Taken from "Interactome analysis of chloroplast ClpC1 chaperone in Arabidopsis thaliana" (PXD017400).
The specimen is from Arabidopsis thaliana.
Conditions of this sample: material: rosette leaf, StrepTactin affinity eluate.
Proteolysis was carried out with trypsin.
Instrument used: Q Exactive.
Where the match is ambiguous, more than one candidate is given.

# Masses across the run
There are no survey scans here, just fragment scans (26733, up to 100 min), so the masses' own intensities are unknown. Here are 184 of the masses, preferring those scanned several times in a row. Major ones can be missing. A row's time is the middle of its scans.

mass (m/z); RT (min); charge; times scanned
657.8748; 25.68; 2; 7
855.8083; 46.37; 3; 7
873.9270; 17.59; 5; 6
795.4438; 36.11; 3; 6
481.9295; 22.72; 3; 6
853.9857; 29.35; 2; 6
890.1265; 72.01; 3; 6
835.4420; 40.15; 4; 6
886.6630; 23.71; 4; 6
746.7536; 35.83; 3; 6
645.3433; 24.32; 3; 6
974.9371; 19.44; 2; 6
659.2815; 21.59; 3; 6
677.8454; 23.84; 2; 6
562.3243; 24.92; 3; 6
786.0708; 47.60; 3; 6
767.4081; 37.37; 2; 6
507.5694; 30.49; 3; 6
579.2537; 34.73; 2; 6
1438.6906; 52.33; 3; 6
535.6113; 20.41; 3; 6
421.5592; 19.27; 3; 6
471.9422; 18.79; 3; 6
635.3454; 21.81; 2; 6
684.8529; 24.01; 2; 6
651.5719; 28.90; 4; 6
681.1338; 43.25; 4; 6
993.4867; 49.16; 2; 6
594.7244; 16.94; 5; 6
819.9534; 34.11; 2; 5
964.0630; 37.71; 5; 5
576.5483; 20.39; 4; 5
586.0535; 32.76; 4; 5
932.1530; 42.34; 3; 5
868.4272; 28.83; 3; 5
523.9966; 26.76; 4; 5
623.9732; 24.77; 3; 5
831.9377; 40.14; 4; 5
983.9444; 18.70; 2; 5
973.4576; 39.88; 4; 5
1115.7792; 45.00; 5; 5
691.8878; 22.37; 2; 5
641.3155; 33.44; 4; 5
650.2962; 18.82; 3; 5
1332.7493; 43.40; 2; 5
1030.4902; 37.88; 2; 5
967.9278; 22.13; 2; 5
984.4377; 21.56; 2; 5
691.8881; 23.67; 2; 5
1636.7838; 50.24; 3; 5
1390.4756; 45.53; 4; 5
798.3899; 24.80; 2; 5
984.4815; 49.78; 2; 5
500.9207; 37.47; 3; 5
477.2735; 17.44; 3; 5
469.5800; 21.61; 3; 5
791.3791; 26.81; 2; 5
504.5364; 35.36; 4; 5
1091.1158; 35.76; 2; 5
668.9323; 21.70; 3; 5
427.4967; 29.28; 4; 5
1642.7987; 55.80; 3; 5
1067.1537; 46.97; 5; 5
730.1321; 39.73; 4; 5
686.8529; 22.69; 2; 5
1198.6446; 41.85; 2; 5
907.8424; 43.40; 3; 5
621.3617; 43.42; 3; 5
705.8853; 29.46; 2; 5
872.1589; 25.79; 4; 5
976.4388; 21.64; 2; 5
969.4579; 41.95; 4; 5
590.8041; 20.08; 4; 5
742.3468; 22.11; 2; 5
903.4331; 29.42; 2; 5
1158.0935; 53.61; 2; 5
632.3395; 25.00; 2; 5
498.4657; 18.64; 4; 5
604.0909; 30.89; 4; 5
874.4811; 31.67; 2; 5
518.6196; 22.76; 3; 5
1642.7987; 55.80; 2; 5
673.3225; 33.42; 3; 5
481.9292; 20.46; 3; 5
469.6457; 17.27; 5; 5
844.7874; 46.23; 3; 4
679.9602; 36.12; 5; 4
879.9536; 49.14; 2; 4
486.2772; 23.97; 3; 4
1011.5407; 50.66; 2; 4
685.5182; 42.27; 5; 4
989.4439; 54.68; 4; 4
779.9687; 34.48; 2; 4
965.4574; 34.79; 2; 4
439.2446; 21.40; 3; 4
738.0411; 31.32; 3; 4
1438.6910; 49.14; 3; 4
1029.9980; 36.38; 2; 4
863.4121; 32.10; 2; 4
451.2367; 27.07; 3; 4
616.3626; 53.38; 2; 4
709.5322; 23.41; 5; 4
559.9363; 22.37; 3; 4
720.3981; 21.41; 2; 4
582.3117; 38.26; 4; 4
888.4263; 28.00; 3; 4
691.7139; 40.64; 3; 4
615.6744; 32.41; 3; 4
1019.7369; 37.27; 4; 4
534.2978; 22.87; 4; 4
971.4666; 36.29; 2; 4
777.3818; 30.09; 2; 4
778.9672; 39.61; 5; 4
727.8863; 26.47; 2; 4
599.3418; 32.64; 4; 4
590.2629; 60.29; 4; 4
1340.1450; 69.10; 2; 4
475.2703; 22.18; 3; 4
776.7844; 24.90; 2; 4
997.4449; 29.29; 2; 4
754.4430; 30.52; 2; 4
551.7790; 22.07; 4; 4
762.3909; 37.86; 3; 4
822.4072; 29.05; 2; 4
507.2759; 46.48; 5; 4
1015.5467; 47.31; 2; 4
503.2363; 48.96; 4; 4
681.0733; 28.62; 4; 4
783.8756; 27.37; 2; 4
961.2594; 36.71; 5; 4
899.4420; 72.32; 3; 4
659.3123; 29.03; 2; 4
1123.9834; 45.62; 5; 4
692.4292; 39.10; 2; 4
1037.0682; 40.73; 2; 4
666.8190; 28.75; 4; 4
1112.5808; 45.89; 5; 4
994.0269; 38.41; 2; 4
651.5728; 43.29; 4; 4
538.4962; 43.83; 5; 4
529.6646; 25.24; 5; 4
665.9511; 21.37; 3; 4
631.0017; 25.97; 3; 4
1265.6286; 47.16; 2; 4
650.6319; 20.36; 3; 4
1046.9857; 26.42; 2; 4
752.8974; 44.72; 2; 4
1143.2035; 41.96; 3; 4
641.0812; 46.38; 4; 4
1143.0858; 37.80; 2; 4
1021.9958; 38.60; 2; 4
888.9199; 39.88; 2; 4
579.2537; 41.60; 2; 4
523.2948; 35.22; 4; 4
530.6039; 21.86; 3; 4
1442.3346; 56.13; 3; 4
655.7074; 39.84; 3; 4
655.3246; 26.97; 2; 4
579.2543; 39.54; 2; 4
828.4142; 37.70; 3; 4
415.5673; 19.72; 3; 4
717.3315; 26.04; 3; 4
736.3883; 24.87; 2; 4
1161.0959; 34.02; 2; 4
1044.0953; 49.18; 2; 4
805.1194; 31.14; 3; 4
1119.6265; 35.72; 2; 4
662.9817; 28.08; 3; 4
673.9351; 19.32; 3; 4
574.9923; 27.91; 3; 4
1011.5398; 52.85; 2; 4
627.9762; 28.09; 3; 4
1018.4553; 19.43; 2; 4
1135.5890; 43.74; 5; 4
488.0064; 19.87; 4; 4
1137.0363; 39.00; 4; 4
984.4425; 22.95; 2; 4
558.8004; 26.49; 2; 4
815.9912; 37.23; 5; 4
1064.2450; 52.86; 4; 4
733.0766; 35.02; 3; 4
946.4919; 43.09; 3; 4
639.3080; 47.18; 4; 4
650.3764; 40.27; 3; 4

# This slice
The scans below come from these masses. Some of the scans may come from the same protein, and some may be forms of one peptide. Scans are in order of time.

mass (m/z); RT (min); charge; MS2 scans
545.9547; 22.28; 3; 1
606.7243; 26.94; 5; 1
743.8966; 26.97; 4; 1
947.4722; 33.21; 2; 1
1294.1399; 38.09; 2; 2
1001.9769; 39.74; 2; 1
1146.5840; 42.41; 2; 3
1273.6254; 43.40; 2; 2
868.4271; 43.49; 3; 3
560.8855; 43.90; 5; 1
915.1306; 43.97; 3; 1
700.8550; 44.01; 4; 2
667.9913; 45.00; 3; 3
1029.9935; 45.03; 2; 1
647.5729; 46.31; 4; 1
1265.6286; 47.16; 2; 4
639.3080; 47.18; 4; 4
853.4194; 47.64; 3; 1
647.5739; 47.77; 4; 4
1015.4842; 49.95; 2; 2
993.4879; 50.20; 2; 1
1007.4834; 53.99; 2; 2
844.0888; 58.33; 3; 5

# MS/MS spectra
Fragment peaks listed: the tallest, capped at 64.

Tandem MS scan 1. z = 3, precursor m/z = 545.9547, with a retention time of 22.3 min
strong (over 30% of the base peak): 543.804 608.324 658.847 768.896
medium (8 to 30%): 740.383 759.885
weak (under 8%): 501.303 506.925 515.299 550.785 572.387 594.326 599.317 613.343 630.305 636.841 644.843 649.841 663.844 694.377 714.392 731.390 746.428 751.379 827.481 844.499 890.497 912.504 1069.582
Assignment: VGYTEGGQLTEAVRR
Estimated probability: 0.99
Fragment assignments: {"y7": 844.499, "y9^2": 515.299, "y10^2": 543.804, "y11^2": 608.324, "y12^2": 658.847, "y13^2": 740.383, "y14^2": 768.896, "y5-NH3": 613.343, "y6-NH3": 714.392, "y7-NH3": 827.481, "y10-NH3": 1069.582, "y11-H2O^2": 599.317, "y12-H2O^2": 649.841, "y14-H2O^2": 759.885}

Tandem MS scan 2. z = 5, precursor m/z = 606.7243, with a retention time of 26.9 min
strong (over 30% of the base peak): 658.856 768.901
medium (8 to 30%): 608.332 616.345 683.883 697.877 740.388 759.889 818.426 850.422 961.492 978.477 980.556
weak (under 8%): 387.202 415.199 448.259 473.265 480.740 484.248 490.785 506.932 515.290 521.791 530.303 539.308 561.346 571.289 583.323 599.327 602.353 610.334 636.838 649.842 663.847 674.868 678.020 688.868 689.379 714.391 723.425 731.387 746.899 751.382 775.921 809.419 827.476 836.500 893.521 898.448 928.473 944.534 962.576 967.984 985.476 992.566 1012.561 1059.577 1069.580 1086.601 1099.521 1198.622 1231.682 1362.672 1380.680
Assignment: (cam)-HTVSKLIGSPPGYVGYTEGGQLTEAVRR
Estimated probability: 0.30
Also possible: HTVSK(cam)LIGSPPGYVGYTEGGQLTEAVRR, 0.30; H(cam)TVSKLIGSPPGYVGYTEGGQLTEAVRR, 0.10; anything else, 0.30
Fragment assignments (top candidate): {"y9^2": 515.290, "y10": 1086.601, "y11^2": 608.332, "y12^2": 658.856, "y13^2": 740.388, "y14^2": 768.901, "y15^2": 818.426, "y17^2": 928.473, "b5": 610.334, "b6": 723.425, "b7": 836.500, "b8": 893.521, "b9": 980.556, "b9^2": 490.785, "b10^2": 539.308, "b12": 1231.682, "b12^2": 616.345, "b13^2": 697.877, "b15^2": 775.921, "y6-NH3": 714.391, "y7-NH3": 827.476, "y9-NH3": 1012.561, "y10-NH3": 1069.580, "y11-NH3": 1198.622, "y11-H2O^2": 599.327, "y12-H2O^2": 649.842, "y13-H2O^2": 731.387, "y14-H2O^2": 759.889, "y15-H2O^2": 809.419, "y18-H2O^2": 967.984, "b10-H2O": 1059.577, "b10-H2O^2": 530.303, "b13-H2O^2": 688.868, "internal PPGY": 415.199, "internal PPGYVG": 571.289}

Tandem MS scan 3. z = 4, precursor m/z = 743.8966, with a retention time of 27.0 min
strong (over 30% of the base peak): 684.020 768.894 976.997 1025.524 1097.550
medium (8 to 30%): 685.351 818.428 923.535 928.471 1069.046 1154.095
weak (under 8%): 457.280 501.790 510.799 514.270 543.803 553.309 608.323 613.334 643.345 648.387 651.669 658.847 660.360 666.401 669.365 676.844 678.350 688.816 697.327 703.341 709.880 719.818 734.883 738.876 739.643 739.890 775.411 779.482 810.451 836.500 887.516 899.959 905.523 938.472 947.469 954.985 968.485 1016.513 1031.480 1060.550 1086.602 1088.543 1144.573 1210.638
Compared with scan 1, this peptide measures about 1336.72 Da heavier. Recurring here: scan 1's y10^2, y11^2, y12^2 and y14^2.
Assignment: HTVSKLIGSPPGYVGYTEGGQLTEAVRR
Estimated probability: 0.90
Fragment assignments: {"y10": 1086.602, "y10^2": 543.803, "y11^2": 608.323, "y12^2": 658.847, "y14^2": 768.894, "y15^2": 818.428, "y16^2": 899.959, "y17^2": 928.471, "y18^2": 976.997, "y18^3": 651.669, "y19^2": 1025.524, "y19^3": 684.020, "y20^2": 1069.046, "y21^2": 1097.550, "y22^2": 1154.095, "y23^2": 1210.638, "b5": 553.309, "b6": 666.401, "b7": 779.482, "b8": 836.500, "b9": 923.535, "b10^2": 510.799, "b13^2": 669.365, "y18-NH3^2": 968.485, "y19-H2O^2": 1016.513, "y21-H2O^2": 1088.543, "b6-H2O": 648.387, "b9-H2O": 905.523, "b10-H2O^2": 501.790, "b13-H2O^2": 660.360, "precursor-NH3^4": 739.643, "internal PPGYV": 514.270, "precursor-NH3^4 13C": 739.890}

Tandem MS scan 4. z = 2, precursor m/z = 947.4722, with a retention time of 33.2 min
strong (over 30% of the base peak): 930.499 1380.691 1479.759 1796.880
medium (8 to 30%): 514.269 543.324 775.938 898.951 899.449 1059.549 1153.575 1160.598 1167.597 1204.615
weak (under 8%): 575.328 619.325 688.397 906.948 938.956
Assignment: PPGYVGYTEGGQLTEAVR
Estimated probability: 0.90
Fragment assignments: {"y5": 575.328, "y6": 688.397, "y9": 930.499, "y10": 1059.549, "y11": 1160.598, "y13": 1380.691, "y14": 1479.759, "y17": 1796.880, "y17^2": 898.951, "b5": 514.269, "precursor-NH3^2": 938.956, "y17^2 13C": 899.449}

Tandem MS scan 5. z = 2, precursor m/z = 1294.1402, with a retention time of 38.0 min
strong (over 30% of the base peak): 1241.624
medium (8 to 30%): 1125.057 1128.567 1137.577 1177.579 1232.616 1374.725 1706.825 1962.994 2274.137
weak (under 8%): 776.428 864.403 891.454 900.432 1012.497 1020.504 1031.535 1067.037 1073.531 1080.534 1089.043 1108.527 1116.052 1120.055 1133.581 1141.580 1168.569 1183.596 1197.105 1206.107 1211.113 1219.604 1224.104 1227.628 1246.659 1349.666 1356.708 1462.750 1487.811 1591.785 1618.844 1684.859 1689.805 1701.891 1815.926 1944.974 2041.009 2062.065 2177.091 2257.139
Assignment: AHPDVFNM(cam)MLQILEDGRLTDSK
Estimated probability: 0.30
Also possible: (cam)-AHPDVFNMMLQILEDGRLTDSK, 0.20; AHPD(cam)VFNMMLQILEDGRLTDSK, 0.10; AH(cam)PDVFNMMLQILEDGRLTDSK, 0.10; anything else, 0.30
Fragment assignments (top candidate): {"y7": 776.428, "y8": 891.454, "y9": 1020.504, "y10": 1133.581, "y11": 1246.659, "y12": 1374.725, "y13": 1487.811, "y14": 1618.844, "b19^2": 1120.055, "b20^2": 1177.579, "y12-H2O": 1356.708, "b20-H2O^2": 1168.569}

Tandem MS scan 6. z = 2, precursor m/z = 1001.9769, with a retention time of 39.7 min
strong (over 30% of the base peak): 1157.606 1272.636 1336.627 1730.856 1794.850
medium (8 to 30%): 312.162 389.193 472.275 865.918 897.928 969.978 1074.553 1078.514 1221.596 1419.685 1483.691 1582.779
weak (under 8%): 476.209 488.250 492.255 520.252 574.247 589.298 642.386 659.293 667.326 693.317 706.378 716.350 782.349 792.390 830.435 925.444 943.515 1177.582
Assignment: AHPDVFN(deam)M(ox)MLQILEDGR
Estimated probability: 0.70
Also possible: AHPDVFN(deam)MM(ox)LQILEDGR, 0.30
Fragment assignments (top candidate): {"y4": 476.209, "y5": 589.298, "y7": 830.435, "y8": 943.515, "y9": 1074.553, "y10": 1221.596, "y11": 1336.627, "y12": 1483.691, "y13": 1582.779, "y15": 1794.850, "y15^2": 897.928, "b5": 520.252, "b6": 667.326, "b7": 782.349, "y10-CH4SO": 1157.606, "a5": 492.255, "precursor-CH4SO^2": 969.978, "internal PDVFN(deam)": 574.247}

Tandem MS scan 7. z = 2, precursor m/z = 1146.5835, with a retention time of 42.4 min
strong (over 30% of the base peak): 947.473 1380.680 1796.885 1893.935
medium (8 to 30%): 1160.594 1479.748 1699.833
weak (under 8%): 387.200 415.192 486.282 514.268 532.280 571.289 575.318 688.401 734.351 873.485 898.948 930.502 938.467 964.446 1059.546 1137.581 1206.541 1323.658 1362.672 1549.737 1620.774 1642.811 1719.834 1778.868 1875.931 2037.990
Against scan 4, this peptide measures about 398.22 Da heavier. The peaks in common include scan 4's y6, y9, y10, y11, y13, y14, y17 and y17^2.
Assignment: (fo)-LIGSPPGYVGYTEGGQLTEAVR
Estimated probability: 0.80
Also possible: anything else, 0.20
Fragment assignments: {"y5": 575.318, "y6": 688.401, "y8": 873.485, "y9": 930.502, "y10": 1059.546, "y11": 1160.594, "y12": 1323.658, "y13": 1380.680, "y14": 1479.748, "y15": 1642.811, "y16": 1699.833, "y17": 1796.885, "y17^2": 898.948, "y18": 1893.935, "y18^2": 947.473, "y20": 2037.990, "b13": 1362.672, "y17-H2O": 1778.868, "y18-H2O": 1875.931, "y18-H2O^2": 938.467, "precursor-H2O^2": 1137.581, "internal PPGYV": 514.268, "internal PPGYVG": 571.289}

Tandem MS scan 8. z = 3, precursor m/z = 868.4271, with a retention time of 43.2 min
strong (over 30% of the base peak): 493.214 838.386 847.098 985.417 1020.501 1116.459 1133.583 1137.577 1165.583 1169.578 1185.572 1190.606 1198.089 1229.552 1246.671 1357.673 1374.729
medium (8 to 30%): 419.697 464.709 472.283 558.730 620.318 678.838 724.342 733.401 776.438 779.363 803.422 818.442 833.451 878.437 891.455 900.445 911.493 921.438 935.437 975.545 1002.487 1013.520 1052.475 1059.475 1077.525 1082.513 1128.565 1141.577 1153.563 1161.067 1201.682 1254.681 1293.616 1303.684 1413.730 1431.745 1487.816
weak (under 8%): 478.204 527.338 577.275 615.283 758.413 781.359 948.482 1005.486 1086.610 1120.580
Assignment: AH(cam)PDVFNM(ox)MLQILEDGRLTDSK
Estimated probability: 0.30
Also possible: AHPD(cam)VFNM(ox)MLQILEDGRLTDSK, 0.25; (cam)-AHPDVFNM(ox)MLQILEDGRLTDSK, 0.15; anything else, 0.30
Fragment assignments (top candidate): {"y7": 776.438, "y8": 891.455, "y9": 1020.501, "y10": 1133.583, "y11": 1246.671, "y12": 1374.729, "y13": 1487.816, "y20^2": 1169.578, "b4": 478.204, "b5": 577.275, "b6": 724.342, "b7": 838.386, "b7^2": 419.697, "b8": 985.417, "b8^2": 493.214, "b9": 1116.459, "b9^2": 558.730, "b10": 1229.552, "b10^2": 615.283, "b18^2": 1077.525, "b20^2": 1185.572, "y7-H2O": 758.413, "y9-H2O": 1002.487, "y17-NH3^2": 1005.486, "y20-CH4SO^2": 1137.577, "y20-NH3^2": 1161.067, "b11-CH4SO": 1293.616, "precursor-CH4SO^3": 847.098}

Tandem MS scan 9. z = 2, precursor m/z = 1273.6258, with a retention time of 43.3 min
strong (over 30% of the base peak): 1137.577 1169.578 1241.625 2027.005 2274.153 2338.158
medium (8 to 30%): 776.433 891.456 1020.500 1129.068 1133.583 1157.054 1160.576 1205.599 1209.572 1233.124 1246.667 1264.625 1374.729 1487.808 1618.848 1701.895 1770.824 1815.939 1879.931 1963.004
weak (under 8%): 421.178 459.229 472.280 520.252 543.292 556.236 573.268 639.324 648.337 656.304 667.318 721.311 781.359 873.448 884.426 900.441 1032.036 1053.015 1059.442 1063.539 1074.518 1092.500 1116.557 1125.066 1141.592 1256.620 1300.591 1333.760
Assignment: AHPDVFNM(ox)MLQILEDGRLTDSK
Estimated probability: 0.90
Also possible: AHPDVFNMM(ox)LQILEDGRLTDSK, 0.10
Fragment assignments (top candidate): {"y7": 776.433, "y8": 891.456, "y9": 1020.500, "y10": 1133.583, "y11": 1246.667, "y12": 1374.729, "y13": 1487.808, "y14": 1618.848, "y16": 1879.931, "y17": 2027.005, "y18^2": 1063.539, "y20": 2338.158, "y20^2": 1169.578, "b5": 520.252, "b6": 667.318, "b7": 781.359, "b9": 1059.442, "b11": 1300.591, "b15": 1770.824, "b20^2": 1157.054, "y8-H2O": 873.448, "y10-NH3": 1116.557, "y15-CH4SO": 1701.895, "y16-CH4SO": 1815.939, "y17-CH4SO": 1963.004, "y20-CH4SO": 2274.153, "y20-CH4SO^2": 1137.577, "y20-H2O^2": 1160.576, "a6": 639.324, "precursor-CH4SO^2": 1241.625, "precursor-H2O^2": 1264.625, "internal PDVF": 459.229, "internal PDVFN": 573.268}

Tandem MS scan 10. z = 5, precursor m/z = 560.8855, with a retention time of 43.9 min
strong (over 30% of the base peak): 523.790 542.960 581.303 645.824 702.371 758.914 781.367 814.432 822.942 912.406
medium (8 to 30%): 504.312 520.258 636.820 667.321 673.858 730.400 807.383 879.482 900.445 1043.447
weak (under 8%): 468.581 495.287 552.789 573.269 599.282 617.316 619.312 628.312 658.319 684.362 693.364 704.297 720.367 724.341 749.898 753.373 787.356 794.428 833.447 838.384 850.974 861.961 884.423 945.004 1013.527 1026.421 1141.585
Against scan 9, the neutral mass is about 254.15 Da heavier. The peaks in common include scan 9's b5, b6 and b7.
Assignment: AHPDVFNMMLQILEDGRLTDSK(cam)GR
Estimated probability: 0.55
Also possible: AHPDVFNMMLQILEDGRLTD(cam)SKGR, 0.20; anything else, 0.25
Fragment assignments (top candidate): {"y5": 619.312, "y6": 720.367, "y7": 833.447, "y8^2": 495.287, "y9^2": 523.790, "y10^2": 581.303, "y11^2": 645.824, "y12^2": 702.371, "y12^3": 468.581, "y13^2": 758.914, "y14^2": 822.942, "y15^2": 879.482, "y16^2": 945.004, "b5": 520.258, "b6": 667.321, "b7": 781.367, "b8": 912.406, "b9": 1043.447, "y11-H2O^2": 636.820, "y12-H2O^2": 693.364, "y13-H2O^2": 749.898, "y14-NH3^2": 814.432, "b9-NH3": 1026.421, "a7": 753.373, "internal PDVFN": 573.269}

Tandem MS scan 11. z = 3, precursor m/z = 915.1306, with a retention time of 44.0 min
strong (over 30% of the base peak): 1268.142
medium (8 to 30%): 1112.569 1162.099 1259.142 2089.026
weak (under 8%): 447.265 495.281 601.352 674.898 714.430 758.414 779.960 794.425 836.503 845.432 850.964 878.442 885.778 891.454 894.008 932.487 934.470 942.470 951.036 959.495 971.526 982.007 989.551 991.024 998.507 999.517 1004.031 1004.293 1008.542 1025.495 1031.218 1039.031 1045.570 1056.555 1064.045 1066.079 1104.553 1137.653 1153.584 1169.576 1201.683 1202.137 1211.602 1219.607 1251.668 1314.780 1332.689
Assignment: AHPDVFNMMLQILEDGRLTDSKGR
Estimated probability: 0.90
Fragment assignments: {"y4": 447.265, "y9": 989.551, "y9^2": 495.281, "y14^2": 794.425, "y15^2": 850.964, "y17^2": 982.007, "y18^2": 1039.031, "y19^2": 1112.569, "y20^2": 1162.099, "y21^2": 1219.607, "y22^2": 1268.142, "y23^3": 891.454, "y7-H2O": 758.414, "y9-H2O": 971.526, "y20-NH3^2": 1153.584, "y22-H2O^2": 1259.142}

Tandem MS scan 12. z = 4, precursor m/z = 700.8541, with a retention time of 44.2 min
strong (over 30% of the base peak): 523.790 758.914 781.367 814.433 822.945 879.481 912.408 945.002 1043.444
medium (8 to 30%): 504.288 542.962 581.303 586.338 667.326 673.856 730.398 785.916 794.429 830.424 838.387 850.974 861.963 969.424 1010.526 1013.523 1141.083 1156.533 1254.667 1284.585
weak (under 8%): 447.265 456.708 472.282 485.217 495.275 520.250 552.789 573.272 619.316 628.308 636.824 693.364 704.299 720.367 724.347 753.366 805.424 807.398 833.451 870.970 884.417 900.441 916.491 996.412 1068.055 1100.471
Compared with scan 11, the neutral mass is about 57.02 Da heavier. Moved by the same mass, divided by the ion's charge: that scan's y4 to 504.288, y9^2 to 523.790, y14^2 to 822.945, y15^2 to 879.481, y17^2 to 1010.526.
Assignment: AHPDVFNMMLQILEDGRLTDSK(cam)GR
Estimated probability: 0.65
Also possible: AHPDVFNMMLQILEDGRLTD(cam)SKGR, 0.05; anything else, 0.30
Fragment assignments (top candidate): {"y4": 504.288, "y5": 619.316, "y6": 720.367, "y7": 833.451, "y8^2": 495.275, "y9^2": 523.790, "y10^2": 581.303, "y13^2": 758.914, "y14^2": 822.945, "y15^2": 879.481, "y16^2": 945.002, "y17^2": 1010.526, "y19^2": 1141.083, "b5": 520.250, "b6": 667.326, "b7": 781.367, "b8": 912.408, "b8^2": 456.708, "b9": 1043.444, "b10": 1156.533, "b11": 1284.585, "y11-H2O^2": 636.824, "y12-H2O^2": 693.364, "y14-NH3^2": 814.433, "y15-NH3^2": 870.970, "a7": 753.366, "a8": 884.417, "internal PDVFN": 573.272}

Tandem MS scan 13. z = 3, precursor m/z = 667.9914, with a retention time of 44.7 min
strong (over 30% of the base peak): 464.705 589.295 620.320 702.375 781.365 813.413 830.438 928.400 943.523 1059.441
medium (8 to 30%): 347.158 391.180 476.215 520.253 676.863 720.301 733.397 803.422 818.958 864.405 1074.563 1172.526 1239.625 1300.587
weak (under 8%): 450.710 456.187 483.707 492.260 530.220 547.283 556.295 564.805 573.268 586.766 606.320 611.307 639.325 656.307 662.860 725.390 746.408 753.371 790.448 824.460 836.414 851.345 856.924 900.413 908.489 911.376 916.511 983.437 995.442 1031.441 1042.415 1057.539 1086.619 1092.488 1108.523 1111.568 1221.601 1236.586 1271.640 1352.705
Against scan 9, this peptide measures about 544.28 Da lighter. Recurring here: scan 9's b5, b7, b9 and b11. Shifted by that mass: scan 9's y9 to 476.215 (y4 here), y10 to 589.295 (y5 here), y11 to 702.375 (y6 here), y12 to 830.438 (y7 here), y13 to 943.523 (y8 here).
Assignment: AHPDVFNM(ox)MLQILEDGR
Estimated probability: 0.99
Fragment assignments: {"y4": 476.215, "y5": 589.295, "y6": 702.375, "y7": 830.438, "y8": 943.523, "y9": 1074.563, "y10": 1221.601, "y10^2": 611.307, "b5": 520.253, "b7": 781.365, "b8": 928.400, "b8^2": 464.705, "b9": 1059.441, "b9^2": 530.220, "b10": 1172.526, "b10^2": 586.766, "b11": 1300.587, "y7-NH3": 813.413, "y9-NH3": 1057.539, "y11-CH4SO": 1271.640, "b8-CH4SO": 864.405, "b8-NH3": 911.376, "b8-NH3^2": 456.187, "b9-CH4SO": 995.442, "b9-NH3": 1042.415, "b10-CH4SO": 1108.523, "b11-CH4SO": 1236.586, "a5": 492.260, "a7": 753.371, "a9": 1031.441, "internal PDVFN": 573.268, "internal PDVFNM(ox)": 720.301}
Further peaks fit a co-eluting peptide: RLGHNFVGTEQILLGLIGEGTGIAAK, charge 4, m/z 666.88; its peaks: b6 725.390, y8 746.408, y9 803.422, b7 824.460, y10 916.511, y12 1086.619, b10 1111.568, b11 1239.625, b12 1352.705

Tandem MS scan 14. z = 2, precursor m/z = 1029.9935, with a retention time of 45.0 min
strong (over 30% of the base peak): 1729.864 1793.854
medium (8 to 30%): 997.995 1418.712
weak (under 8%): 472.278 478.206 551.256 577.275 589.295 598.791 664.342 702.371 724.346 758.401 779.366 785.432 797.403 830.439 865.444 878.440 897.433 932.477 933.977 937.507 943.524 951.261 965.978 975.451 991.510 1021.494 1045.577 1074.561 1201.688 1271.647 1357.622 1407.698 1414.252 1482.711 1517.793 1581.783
Compared with scan 13, the neutral mass is about 57.02 Da heavier. Shared peaks include scan 13's y5, y7, y8 and y9. Shifted by that mass: scan 13's b5 to 577.275.
Assignment: (cam)-AHPDVFNM(ox)MLQILEDGR
Estimated probability: 0.60
Also possible: AH(cam)PDVFNM(ox)MLQILEDGR, 0.10; anything else, 0.30
Fragment assignments (top candidate): {"y5": 589.295, "y7": 830.439, "y8": 943.524, "y9": 1074.561, "y12": 1482.711, "y13": 1581.783, "y15": 1793.854, "y15^2": 897.433, "b4": 478.206, "b5": 577.275, "b6": 724.346, "y11-CH4SO": 1271.647, "y12-CH4SO": 1418.712, "y15-CH4SO": 1729.864, "precursor-CH4SO^2": 997.995}

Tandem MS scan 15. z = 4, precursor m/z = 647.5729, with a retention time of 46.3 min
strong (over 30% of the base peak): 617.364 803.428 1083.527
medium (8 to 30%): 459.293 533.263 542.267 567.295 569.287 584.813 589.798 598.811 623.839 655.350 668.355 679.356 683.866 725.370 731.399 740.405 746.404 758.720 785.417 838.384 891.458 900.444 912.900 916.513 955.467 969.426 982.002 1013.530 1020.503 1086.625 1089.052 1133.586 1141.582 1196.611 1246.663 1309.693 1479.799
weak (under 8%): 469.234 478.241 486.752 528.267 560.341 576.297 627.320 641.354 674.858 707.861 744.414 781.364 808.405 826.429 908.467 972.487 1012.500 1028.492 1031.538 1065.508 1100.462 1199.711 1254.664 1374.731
Assignment: AH(cam)PDVFNMMLQILEDGRLTDSK
Estimated probability: 0.10
Also possible: AHPD(cam)VFNMMLQILEDGRLTDSK, 0.10; (cam)-AHPDVFNMMLQILEDGRLTDSK, 0.10; AHPDVFNM(cam)MLQILEDGRLTDSK, 0.05; anything else, 0.65
Fragment assignments (top candidate): {"y8": 891.458, "y9": 1020.503, "y10": 1133.586, "y10^2": 567.295, "y11": 1246.663, "y11^2": 623.839, "y12": 1374.731, "y13^2": 744.414, "b7": 838.384, "b8": 969.426, "b9": 1100.462, "y12-NH3^2": 679.356}

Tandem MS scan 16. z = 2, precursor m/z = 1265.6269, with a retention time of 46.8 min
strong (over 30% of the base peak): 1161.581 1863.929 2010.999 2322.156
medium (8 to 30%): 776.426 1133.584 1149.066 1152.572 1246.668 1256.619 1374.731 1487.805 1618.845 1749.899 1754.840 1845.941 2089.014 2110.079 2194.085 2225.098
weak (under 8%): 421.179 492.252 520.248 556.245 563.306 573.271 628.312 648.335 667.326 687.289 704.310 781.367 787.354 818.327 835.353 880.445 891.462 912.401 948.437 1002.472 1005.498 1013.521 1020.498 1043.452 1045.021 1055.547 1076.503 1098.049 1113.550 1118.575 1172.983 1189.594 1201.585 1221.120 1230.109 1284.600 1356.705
Relative to scan 9, this peptide measures about 16.00 Da lighter. The peaks in common include scan 9's y7, y8, y9, y10, y11, y12, y13 and y14. Moved by the same mass, divided by the ion's charge: scan 9's b9 to 1043.452, b11 to 1284.600, b15 to 1754.840, b20^2 to 1149.066, y16 to 1863.929.
Assignment: AHPDVFNMMLQILEDGRLTDSK
Estimated probability: 0.99
Fragment assignments: {"y5": 563.306, "y7": 776.426, "y8": 891.462, "y9": 1020.498, "y10": 1133.584, "y11": 1246.668, "y12": 1374.731, "y13": 1487.805, "y14": 1618.845, "y15": 1749.899, "y16": 1863.929, "y17": 2010.999, "y18": 2110.079, "y18^2": 1055.547, "y19": 2225.098, "y20": 2322.156, "y20^2": 1161.581, "y21^2": 1230.109, "b4": 421.179, "b5": 520.248, "b6": 667.326, "b7": 781.367, "b8": 912.401, "b9": 1043.452, "b11": 1284.600, "b15": 1754.840, "b20^2": 1149.066, "y9-H2O": 1002.472, "y12-H2O": 1356.705, "y16-H2O": 1845.941, "y20-H2O^2": 1152.572, "y21-H2O^2": 1221.120, "precursor-H2O^2": 1256.619, "internal PDVFN": 573.271, "internal PDVFNM": 704.310}

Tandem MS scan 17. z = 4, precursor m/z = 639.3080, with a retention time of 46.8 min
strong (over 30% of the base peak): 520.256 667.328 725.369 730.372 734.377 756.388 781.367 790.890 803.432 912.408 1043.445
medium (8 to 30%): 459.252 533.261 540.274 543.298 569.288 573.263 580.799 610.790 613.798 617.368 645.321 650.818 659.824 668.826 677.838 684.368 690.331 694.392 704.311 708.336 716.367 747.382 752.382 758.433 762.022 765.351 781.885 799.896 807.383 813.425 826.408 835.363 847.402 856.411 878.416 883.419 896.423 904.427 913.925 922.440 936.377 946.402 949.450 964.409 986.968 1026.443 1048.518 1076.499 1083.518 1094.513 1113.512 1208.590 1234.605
Assignment: AHPDVFNMMLQILEDGRLTDSK with an aluminium ion in place of three protons (+23.958 Da) (unlocalised)
Estimated probability: 0.40
Also possible: anything else, 0.60
Fragment assignments: {"y13^2": 756.388, "b5": 520.256, "b6": 667.328, "b7": 781.367, "b8": 912.408, "b9": 1043.445, "y7-H2O": 758.433, "y9-H2O": 1026.443, "y15-H2O^2": 878.416, "b12-H2O^2": 690.331, "b13-NH3^2": 747.382, "b19-H2O^2": 1094.513, "internal PDVFNM": 704.311}

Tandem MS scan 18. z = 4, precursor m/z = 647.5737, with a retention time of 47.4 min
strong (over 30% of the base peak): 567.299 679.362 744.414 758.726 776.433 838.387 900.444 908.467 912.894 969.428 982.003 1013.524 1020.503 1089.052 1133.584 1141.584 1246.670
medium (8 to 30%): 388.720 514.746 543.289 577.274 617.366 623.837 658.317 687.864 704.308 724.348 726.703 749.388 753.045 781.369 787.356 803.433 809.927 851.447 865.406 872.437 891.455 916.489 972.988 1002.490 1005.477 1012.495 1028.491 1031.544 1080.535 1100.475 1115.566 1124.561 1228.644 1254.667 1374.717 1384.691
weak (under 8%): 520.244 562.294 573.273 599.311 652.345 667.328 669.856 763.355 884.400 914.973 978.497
Assignment: AH(cam)PDVFNMMLQILEDGRLTDSK
Estimated probability: 0.35
Also possible: AHPD(cam)VFNMMLQILEDGRLTDSK, 0.30; anything else, 0.35
Fragment assignments (top candidate): {"y7": 776.433, "y7^2": 388.720, "y8": 891.455, "y9": 1020.503, "y10": 1133.584, "y10^2": 567.299, "y11": 1246.670, "y11^2": 623.837, "y12": 1374.717, "y12^2": 687.864, "y13^2": 744.414, "y14^2": 809.927, "b5": 577.274, "b6": 724.348, "b7": 838.387, "b8": 969.428, "b9": 1100.475, "y9-H2O": 1002.490, "y10-H2O": 1115.566, "y11-H2O": 1228.644, "y12-NH3^2": 679.362, "internal PDVFN": 573.273, "internal PDVFNM": 704.308}

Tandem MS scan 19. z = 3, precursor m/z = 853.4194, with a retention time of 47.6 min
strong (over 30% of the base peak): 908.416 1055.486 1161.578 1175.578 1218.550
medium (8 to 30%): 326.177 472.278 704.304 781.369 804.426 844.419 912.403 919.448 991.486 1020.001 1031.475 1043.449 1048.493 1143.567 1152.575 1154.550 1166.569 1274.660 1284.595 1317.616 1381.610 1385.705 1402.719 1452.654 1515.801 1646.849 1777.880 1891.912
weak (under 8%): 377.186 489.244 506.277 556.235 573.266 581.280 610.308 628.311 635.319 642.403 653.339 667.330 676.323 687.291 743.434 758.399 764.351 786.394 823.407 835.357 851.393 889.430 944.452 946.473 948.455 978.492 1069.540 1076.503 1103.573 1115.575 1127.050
Assignment: AHPDVFNMMLQILEDGRLTDS(fo)K
Estimated probability: 0.45
Also possible: AHPDVFNMMLQILEDGRLT(fo)DSK, 0.40; anything else, 0.15
Fragment assignments (top candidate): {"y7": 804.426, "y8": 919.448, "y9": 1048.493, "y10": 1161.578, "y10^2": 581.280, "y11": 1274.660, "y12": 1402.719, "y13": 1515.801, "y13^2": 758.399, "y14": 1646.849, "y15": 1777.880, "y15^2": 889.430, "y16": 1891.912, "y16^2": 946.473, "y17^2": 1020.001, "y18^2": 1069.540, "y19^2": 1127.050, "y20^2": 1175.578, "b6": 667.330, "b7": 781.369, "b8": 912.403, "b9": 1043.449, "b11": 1284.595, "y9-NH3": 1031.475, "y10-H2O": 1143.567, "y12-NH3": 1385.705, "y20-H2O^2": 1166.569, "b7-NH3": 764.351, "internal PDVFN": 573.266, "internal PDVFNM": 704.304}

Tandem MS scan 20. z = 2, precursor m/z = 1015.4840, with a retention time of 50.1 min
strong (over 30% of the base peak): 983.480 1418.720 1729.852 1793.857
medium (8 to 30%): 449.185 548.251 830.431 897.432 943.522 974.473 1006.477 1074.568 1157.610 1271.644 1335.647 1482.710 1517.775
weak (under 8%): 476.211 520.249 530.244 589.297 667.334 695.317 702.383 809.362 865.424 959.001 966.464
Compared with scan 13, this peptide measures about 28.00 Da heavier. Shared peaks include scan 13's y4, y5, y6, y7, y8 and y9. Moved by the same mass: scan 13's b5 to 548.251, b7 to 809.362.
Assignment: (fo)-AHPDVFNM(ox)MLQILEDGR
Estimated probability: 0.85
Also possible: anything else, 0.15
Fragment assignments: {"y4": 476.211, "y5": 589.297, "y6": 702.383, "y7": 830.431, "y8": 943.522, "y9": 1074.568, "y11": 1335.647, "y12": 1482.710, "y15": 1793.857, "y15^2": 897.432, "b4": 449.185, "b5": 548.251, "b6": 695.317, "b7": 809.362, "y10-CH4SO": 1157.610, "y11-CH4SO": 1271.644, "y12-CH4SO": 1418.720, "y13-CH4SO": 1517.775, "b5-H2O": 530.244, "precursor-CH4SO^2": 983.480, "precursor-H2O^2": 1006.477}

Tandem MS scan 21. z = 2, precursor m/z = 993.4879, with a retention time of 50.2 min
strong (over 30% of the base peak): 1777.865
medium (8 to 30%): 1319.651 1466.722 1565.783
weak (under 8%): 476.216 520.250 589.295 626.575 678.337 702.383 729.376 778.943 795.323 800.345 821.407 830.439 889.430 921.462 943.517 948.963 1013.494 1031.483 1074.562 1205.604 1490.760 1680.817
Against scan 13, the neutral mass is about 15.99 Da lighter. The peaks in common include scan 13's b5, y4, y5, y6, y7, y8 and y9. Moved by the same mass: scan 13's y10 to 1205.604.
Assignment: AHPDVFNMMLQILEDGR
Estimated probability: 0.99
Fragment assignments: {"y4": 476.216, "y5": 589.295, "y6": 702.383, "y7": 830.439, "y8": 943.517, "y9": 1074.562, "y10": 1205.604, "y11": 1319.651, "y12": 1466.722, "y13": 1565.783, "y14": 1680.817, "y15": 1777.865, "y15^2": 889.430, "b5": 520.250, "y16-H2O^2": 948.963}

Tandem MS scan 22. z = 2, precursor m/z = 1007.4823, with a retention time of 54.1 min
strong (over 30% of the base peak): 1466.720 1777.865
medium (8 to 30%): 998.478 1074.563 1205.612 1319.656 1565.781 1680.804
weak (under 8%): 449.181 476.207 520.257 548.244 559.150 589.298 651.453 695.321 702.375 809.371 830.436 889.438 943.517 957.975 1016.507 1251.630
Relative to scan 20, the neutral mass is about 16.00 Da lighter. The peaks in common include scan 20's b6, b7, y4, y5, y6, y7, y8 and y9. Shifted by that mass, divided by the ion's charge: that scan's y11 to 1319.656, y12 to 1466.720, y15 to 1777.865, y15^2 to 889.438.
Assignment: (fo)-AHPDVFNMMLQILEDGR
Estimated probability: 0.90
Fragment assignments: {"y4": 476.207, "y5": 589.298, "y6": 702.375, "y7": 830.436, "y8": 943.517, "y9": 1074.563, "y10": 1205.612, "y11": 1319.656, "y12": 1466.720, "y13": 1565.781, "y14": 1680.804, "y15": 1777.865, "y15^2": 889.438, "y16^2": 957.975, "b4": 449.181, "b5": 548.244, "b6": 695.321, "b7": 809.371, "precursor-H2O^2": 998.478}

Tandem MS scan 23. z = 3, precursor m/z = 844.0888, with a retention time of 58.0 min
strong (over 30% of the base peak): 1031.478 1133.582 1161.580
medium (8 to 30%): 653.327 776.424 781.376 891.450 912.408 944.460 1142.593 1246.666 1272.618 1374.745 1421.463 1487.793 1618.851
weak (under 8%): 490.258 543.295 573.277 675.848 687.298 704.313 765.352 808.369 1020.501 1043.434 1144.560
Same neutral mass as scan 16, in a different charge state, but 11 min later. The peaks in common include that scan's y8, y9, y10, y11, y12, y13, y14 and y20^2.
Assignment: AHPDVFNMMLQILEDGRLTDSK
Estimated probability: 0.90
Fragment assignments: {"y7": 776.424, "y8": 891.450, "y9": 1020.501, "y10": 1133.582, "y11": 1246.666, "y12": 1374.745, "y13": 1487.793, "y14": 1618.851, "y20^2": 1161.580, "b7": 781.376, "b8": 912.408, "b9": 1043.434, "internal PDVFNM": 704.313}

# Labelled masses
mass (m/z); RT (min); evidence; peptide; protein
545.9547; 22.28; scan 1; VGYTEGGQLTEAVRR; CLPC1 (or a close relative)
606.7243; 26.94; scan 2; (cam)-HTVSKLIGSPPGYVGYTEGGQLTEAVRR (only a guess); CLPC1 (or a close relative), if the peptide is right
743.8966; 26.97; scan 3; HTVSKLIGSPPGYVGYTEGGQLTEAVRR; CLPC1 (or a close relative)
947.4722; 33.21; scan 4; PPGYVGYTEGGQLTEAVR; CLPC1 (or a close relative)
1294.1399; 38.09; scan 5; AHPDVFNM(cam)MLQILEDGRLTDSK (only a guess); CLPC1 (or a close relative), if the peptide is right
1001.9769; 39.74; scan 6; AHPDVFN(deam)M(ox)MLQILEDGR (site uncertain); CLPC1 (or a close relative)
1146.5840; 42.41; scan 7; (fo)-LIGSPPGYVGYTEGGQLTEAVR (uncertain); CLPC1 (or a close relative), if the peptide is right
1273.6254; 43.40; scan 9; AHPDVFNM(ox)MLQILEDGRLTDSK (site uncertain); CLPC1 (or a close relative)
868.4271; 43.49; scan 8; AH(cam)PDVFNM(ox)MLQILEDGRLTDSK (only a guess); CLPC1 (or a close relative), if the peptide is right
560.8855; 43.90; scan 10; AHPDVFNMMLQILEDGRLTDSK(cam)GR (uncertain); CLPC1 (or a close relative), if the peptide is right
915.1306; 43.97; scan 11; AHPDVFNMMLQILEDGRLTDSKGR; CLPC1 (or a close relative)
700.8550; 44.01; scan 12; AHPDVFNMMLQILEDGRLTDSK(cam)GR (uncertain); CLPC1 (or a close relative), if the peptide is right
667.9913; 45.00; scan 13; AHPDVFNM(ox)MLQILEDGR; CLPC1 (or a close relative)
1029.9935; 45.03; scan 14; (cam)-AHPDVFNM(ox)MLQILEDGR (uncertain); CLPC1 (or a close relative), if the peptide is right
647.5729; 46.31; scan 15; AH(cam)PDVFNMMLQILEDGRLTDSK (only a guess); CLPC1 (or a close relative), if the peptide is right
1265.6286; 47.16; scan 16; AHPDVFNMMLQILEDGRLTDSK; CLPC1 (or a close relative)
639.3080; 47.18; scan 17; AHPDVFNMMLQILEDGRLTDSK with an aluminium ion in place of three protons (+23.958 Da) (unlocalised) (only a guess); CLPC1 (or a close relative), if the peptide is right
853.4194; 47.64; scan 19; AHPDVFNMMLQILEDGRLTDS(fo)K (site uncertain); CLPC1 (or a close relative)
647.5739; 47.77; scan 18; AH(cam)PDVFNMMLQILEDGRLTDSK (only a guess); CLPC1 (or a close relative), if the peptide is right
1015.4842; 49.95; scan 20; (fo)-AHPDVFNM(ox)MLQILEDGR; CLPC1 (or a close relative)
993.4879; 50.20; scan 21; AHPDVFNMMLQILEDGR; CLPC1 (or a close relative)
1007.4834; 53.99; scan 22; (fo)-AHPDVFNMMLQILEDGR; CLPC1 (or a close relative)
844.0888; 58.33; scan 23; AHPDVFNMMLQILEDGRLTDSK; CLPC1 (or a close relative)

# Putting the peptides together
- Scans 1, 3, 4, 6, 9, 11, 13, 16, 19, 20, 21, 22 and 23: 6 peptides of Chaperone protein ClpC1, chloroplastic (CLPC1, Q9FI56). These scans cover residues 681-708 and 722-745 of its 929 residues. Each could also come from a close relative. Scans 2, 5, 7, 8, 10, 12, 14, 15, 17 and 18 may belong here too.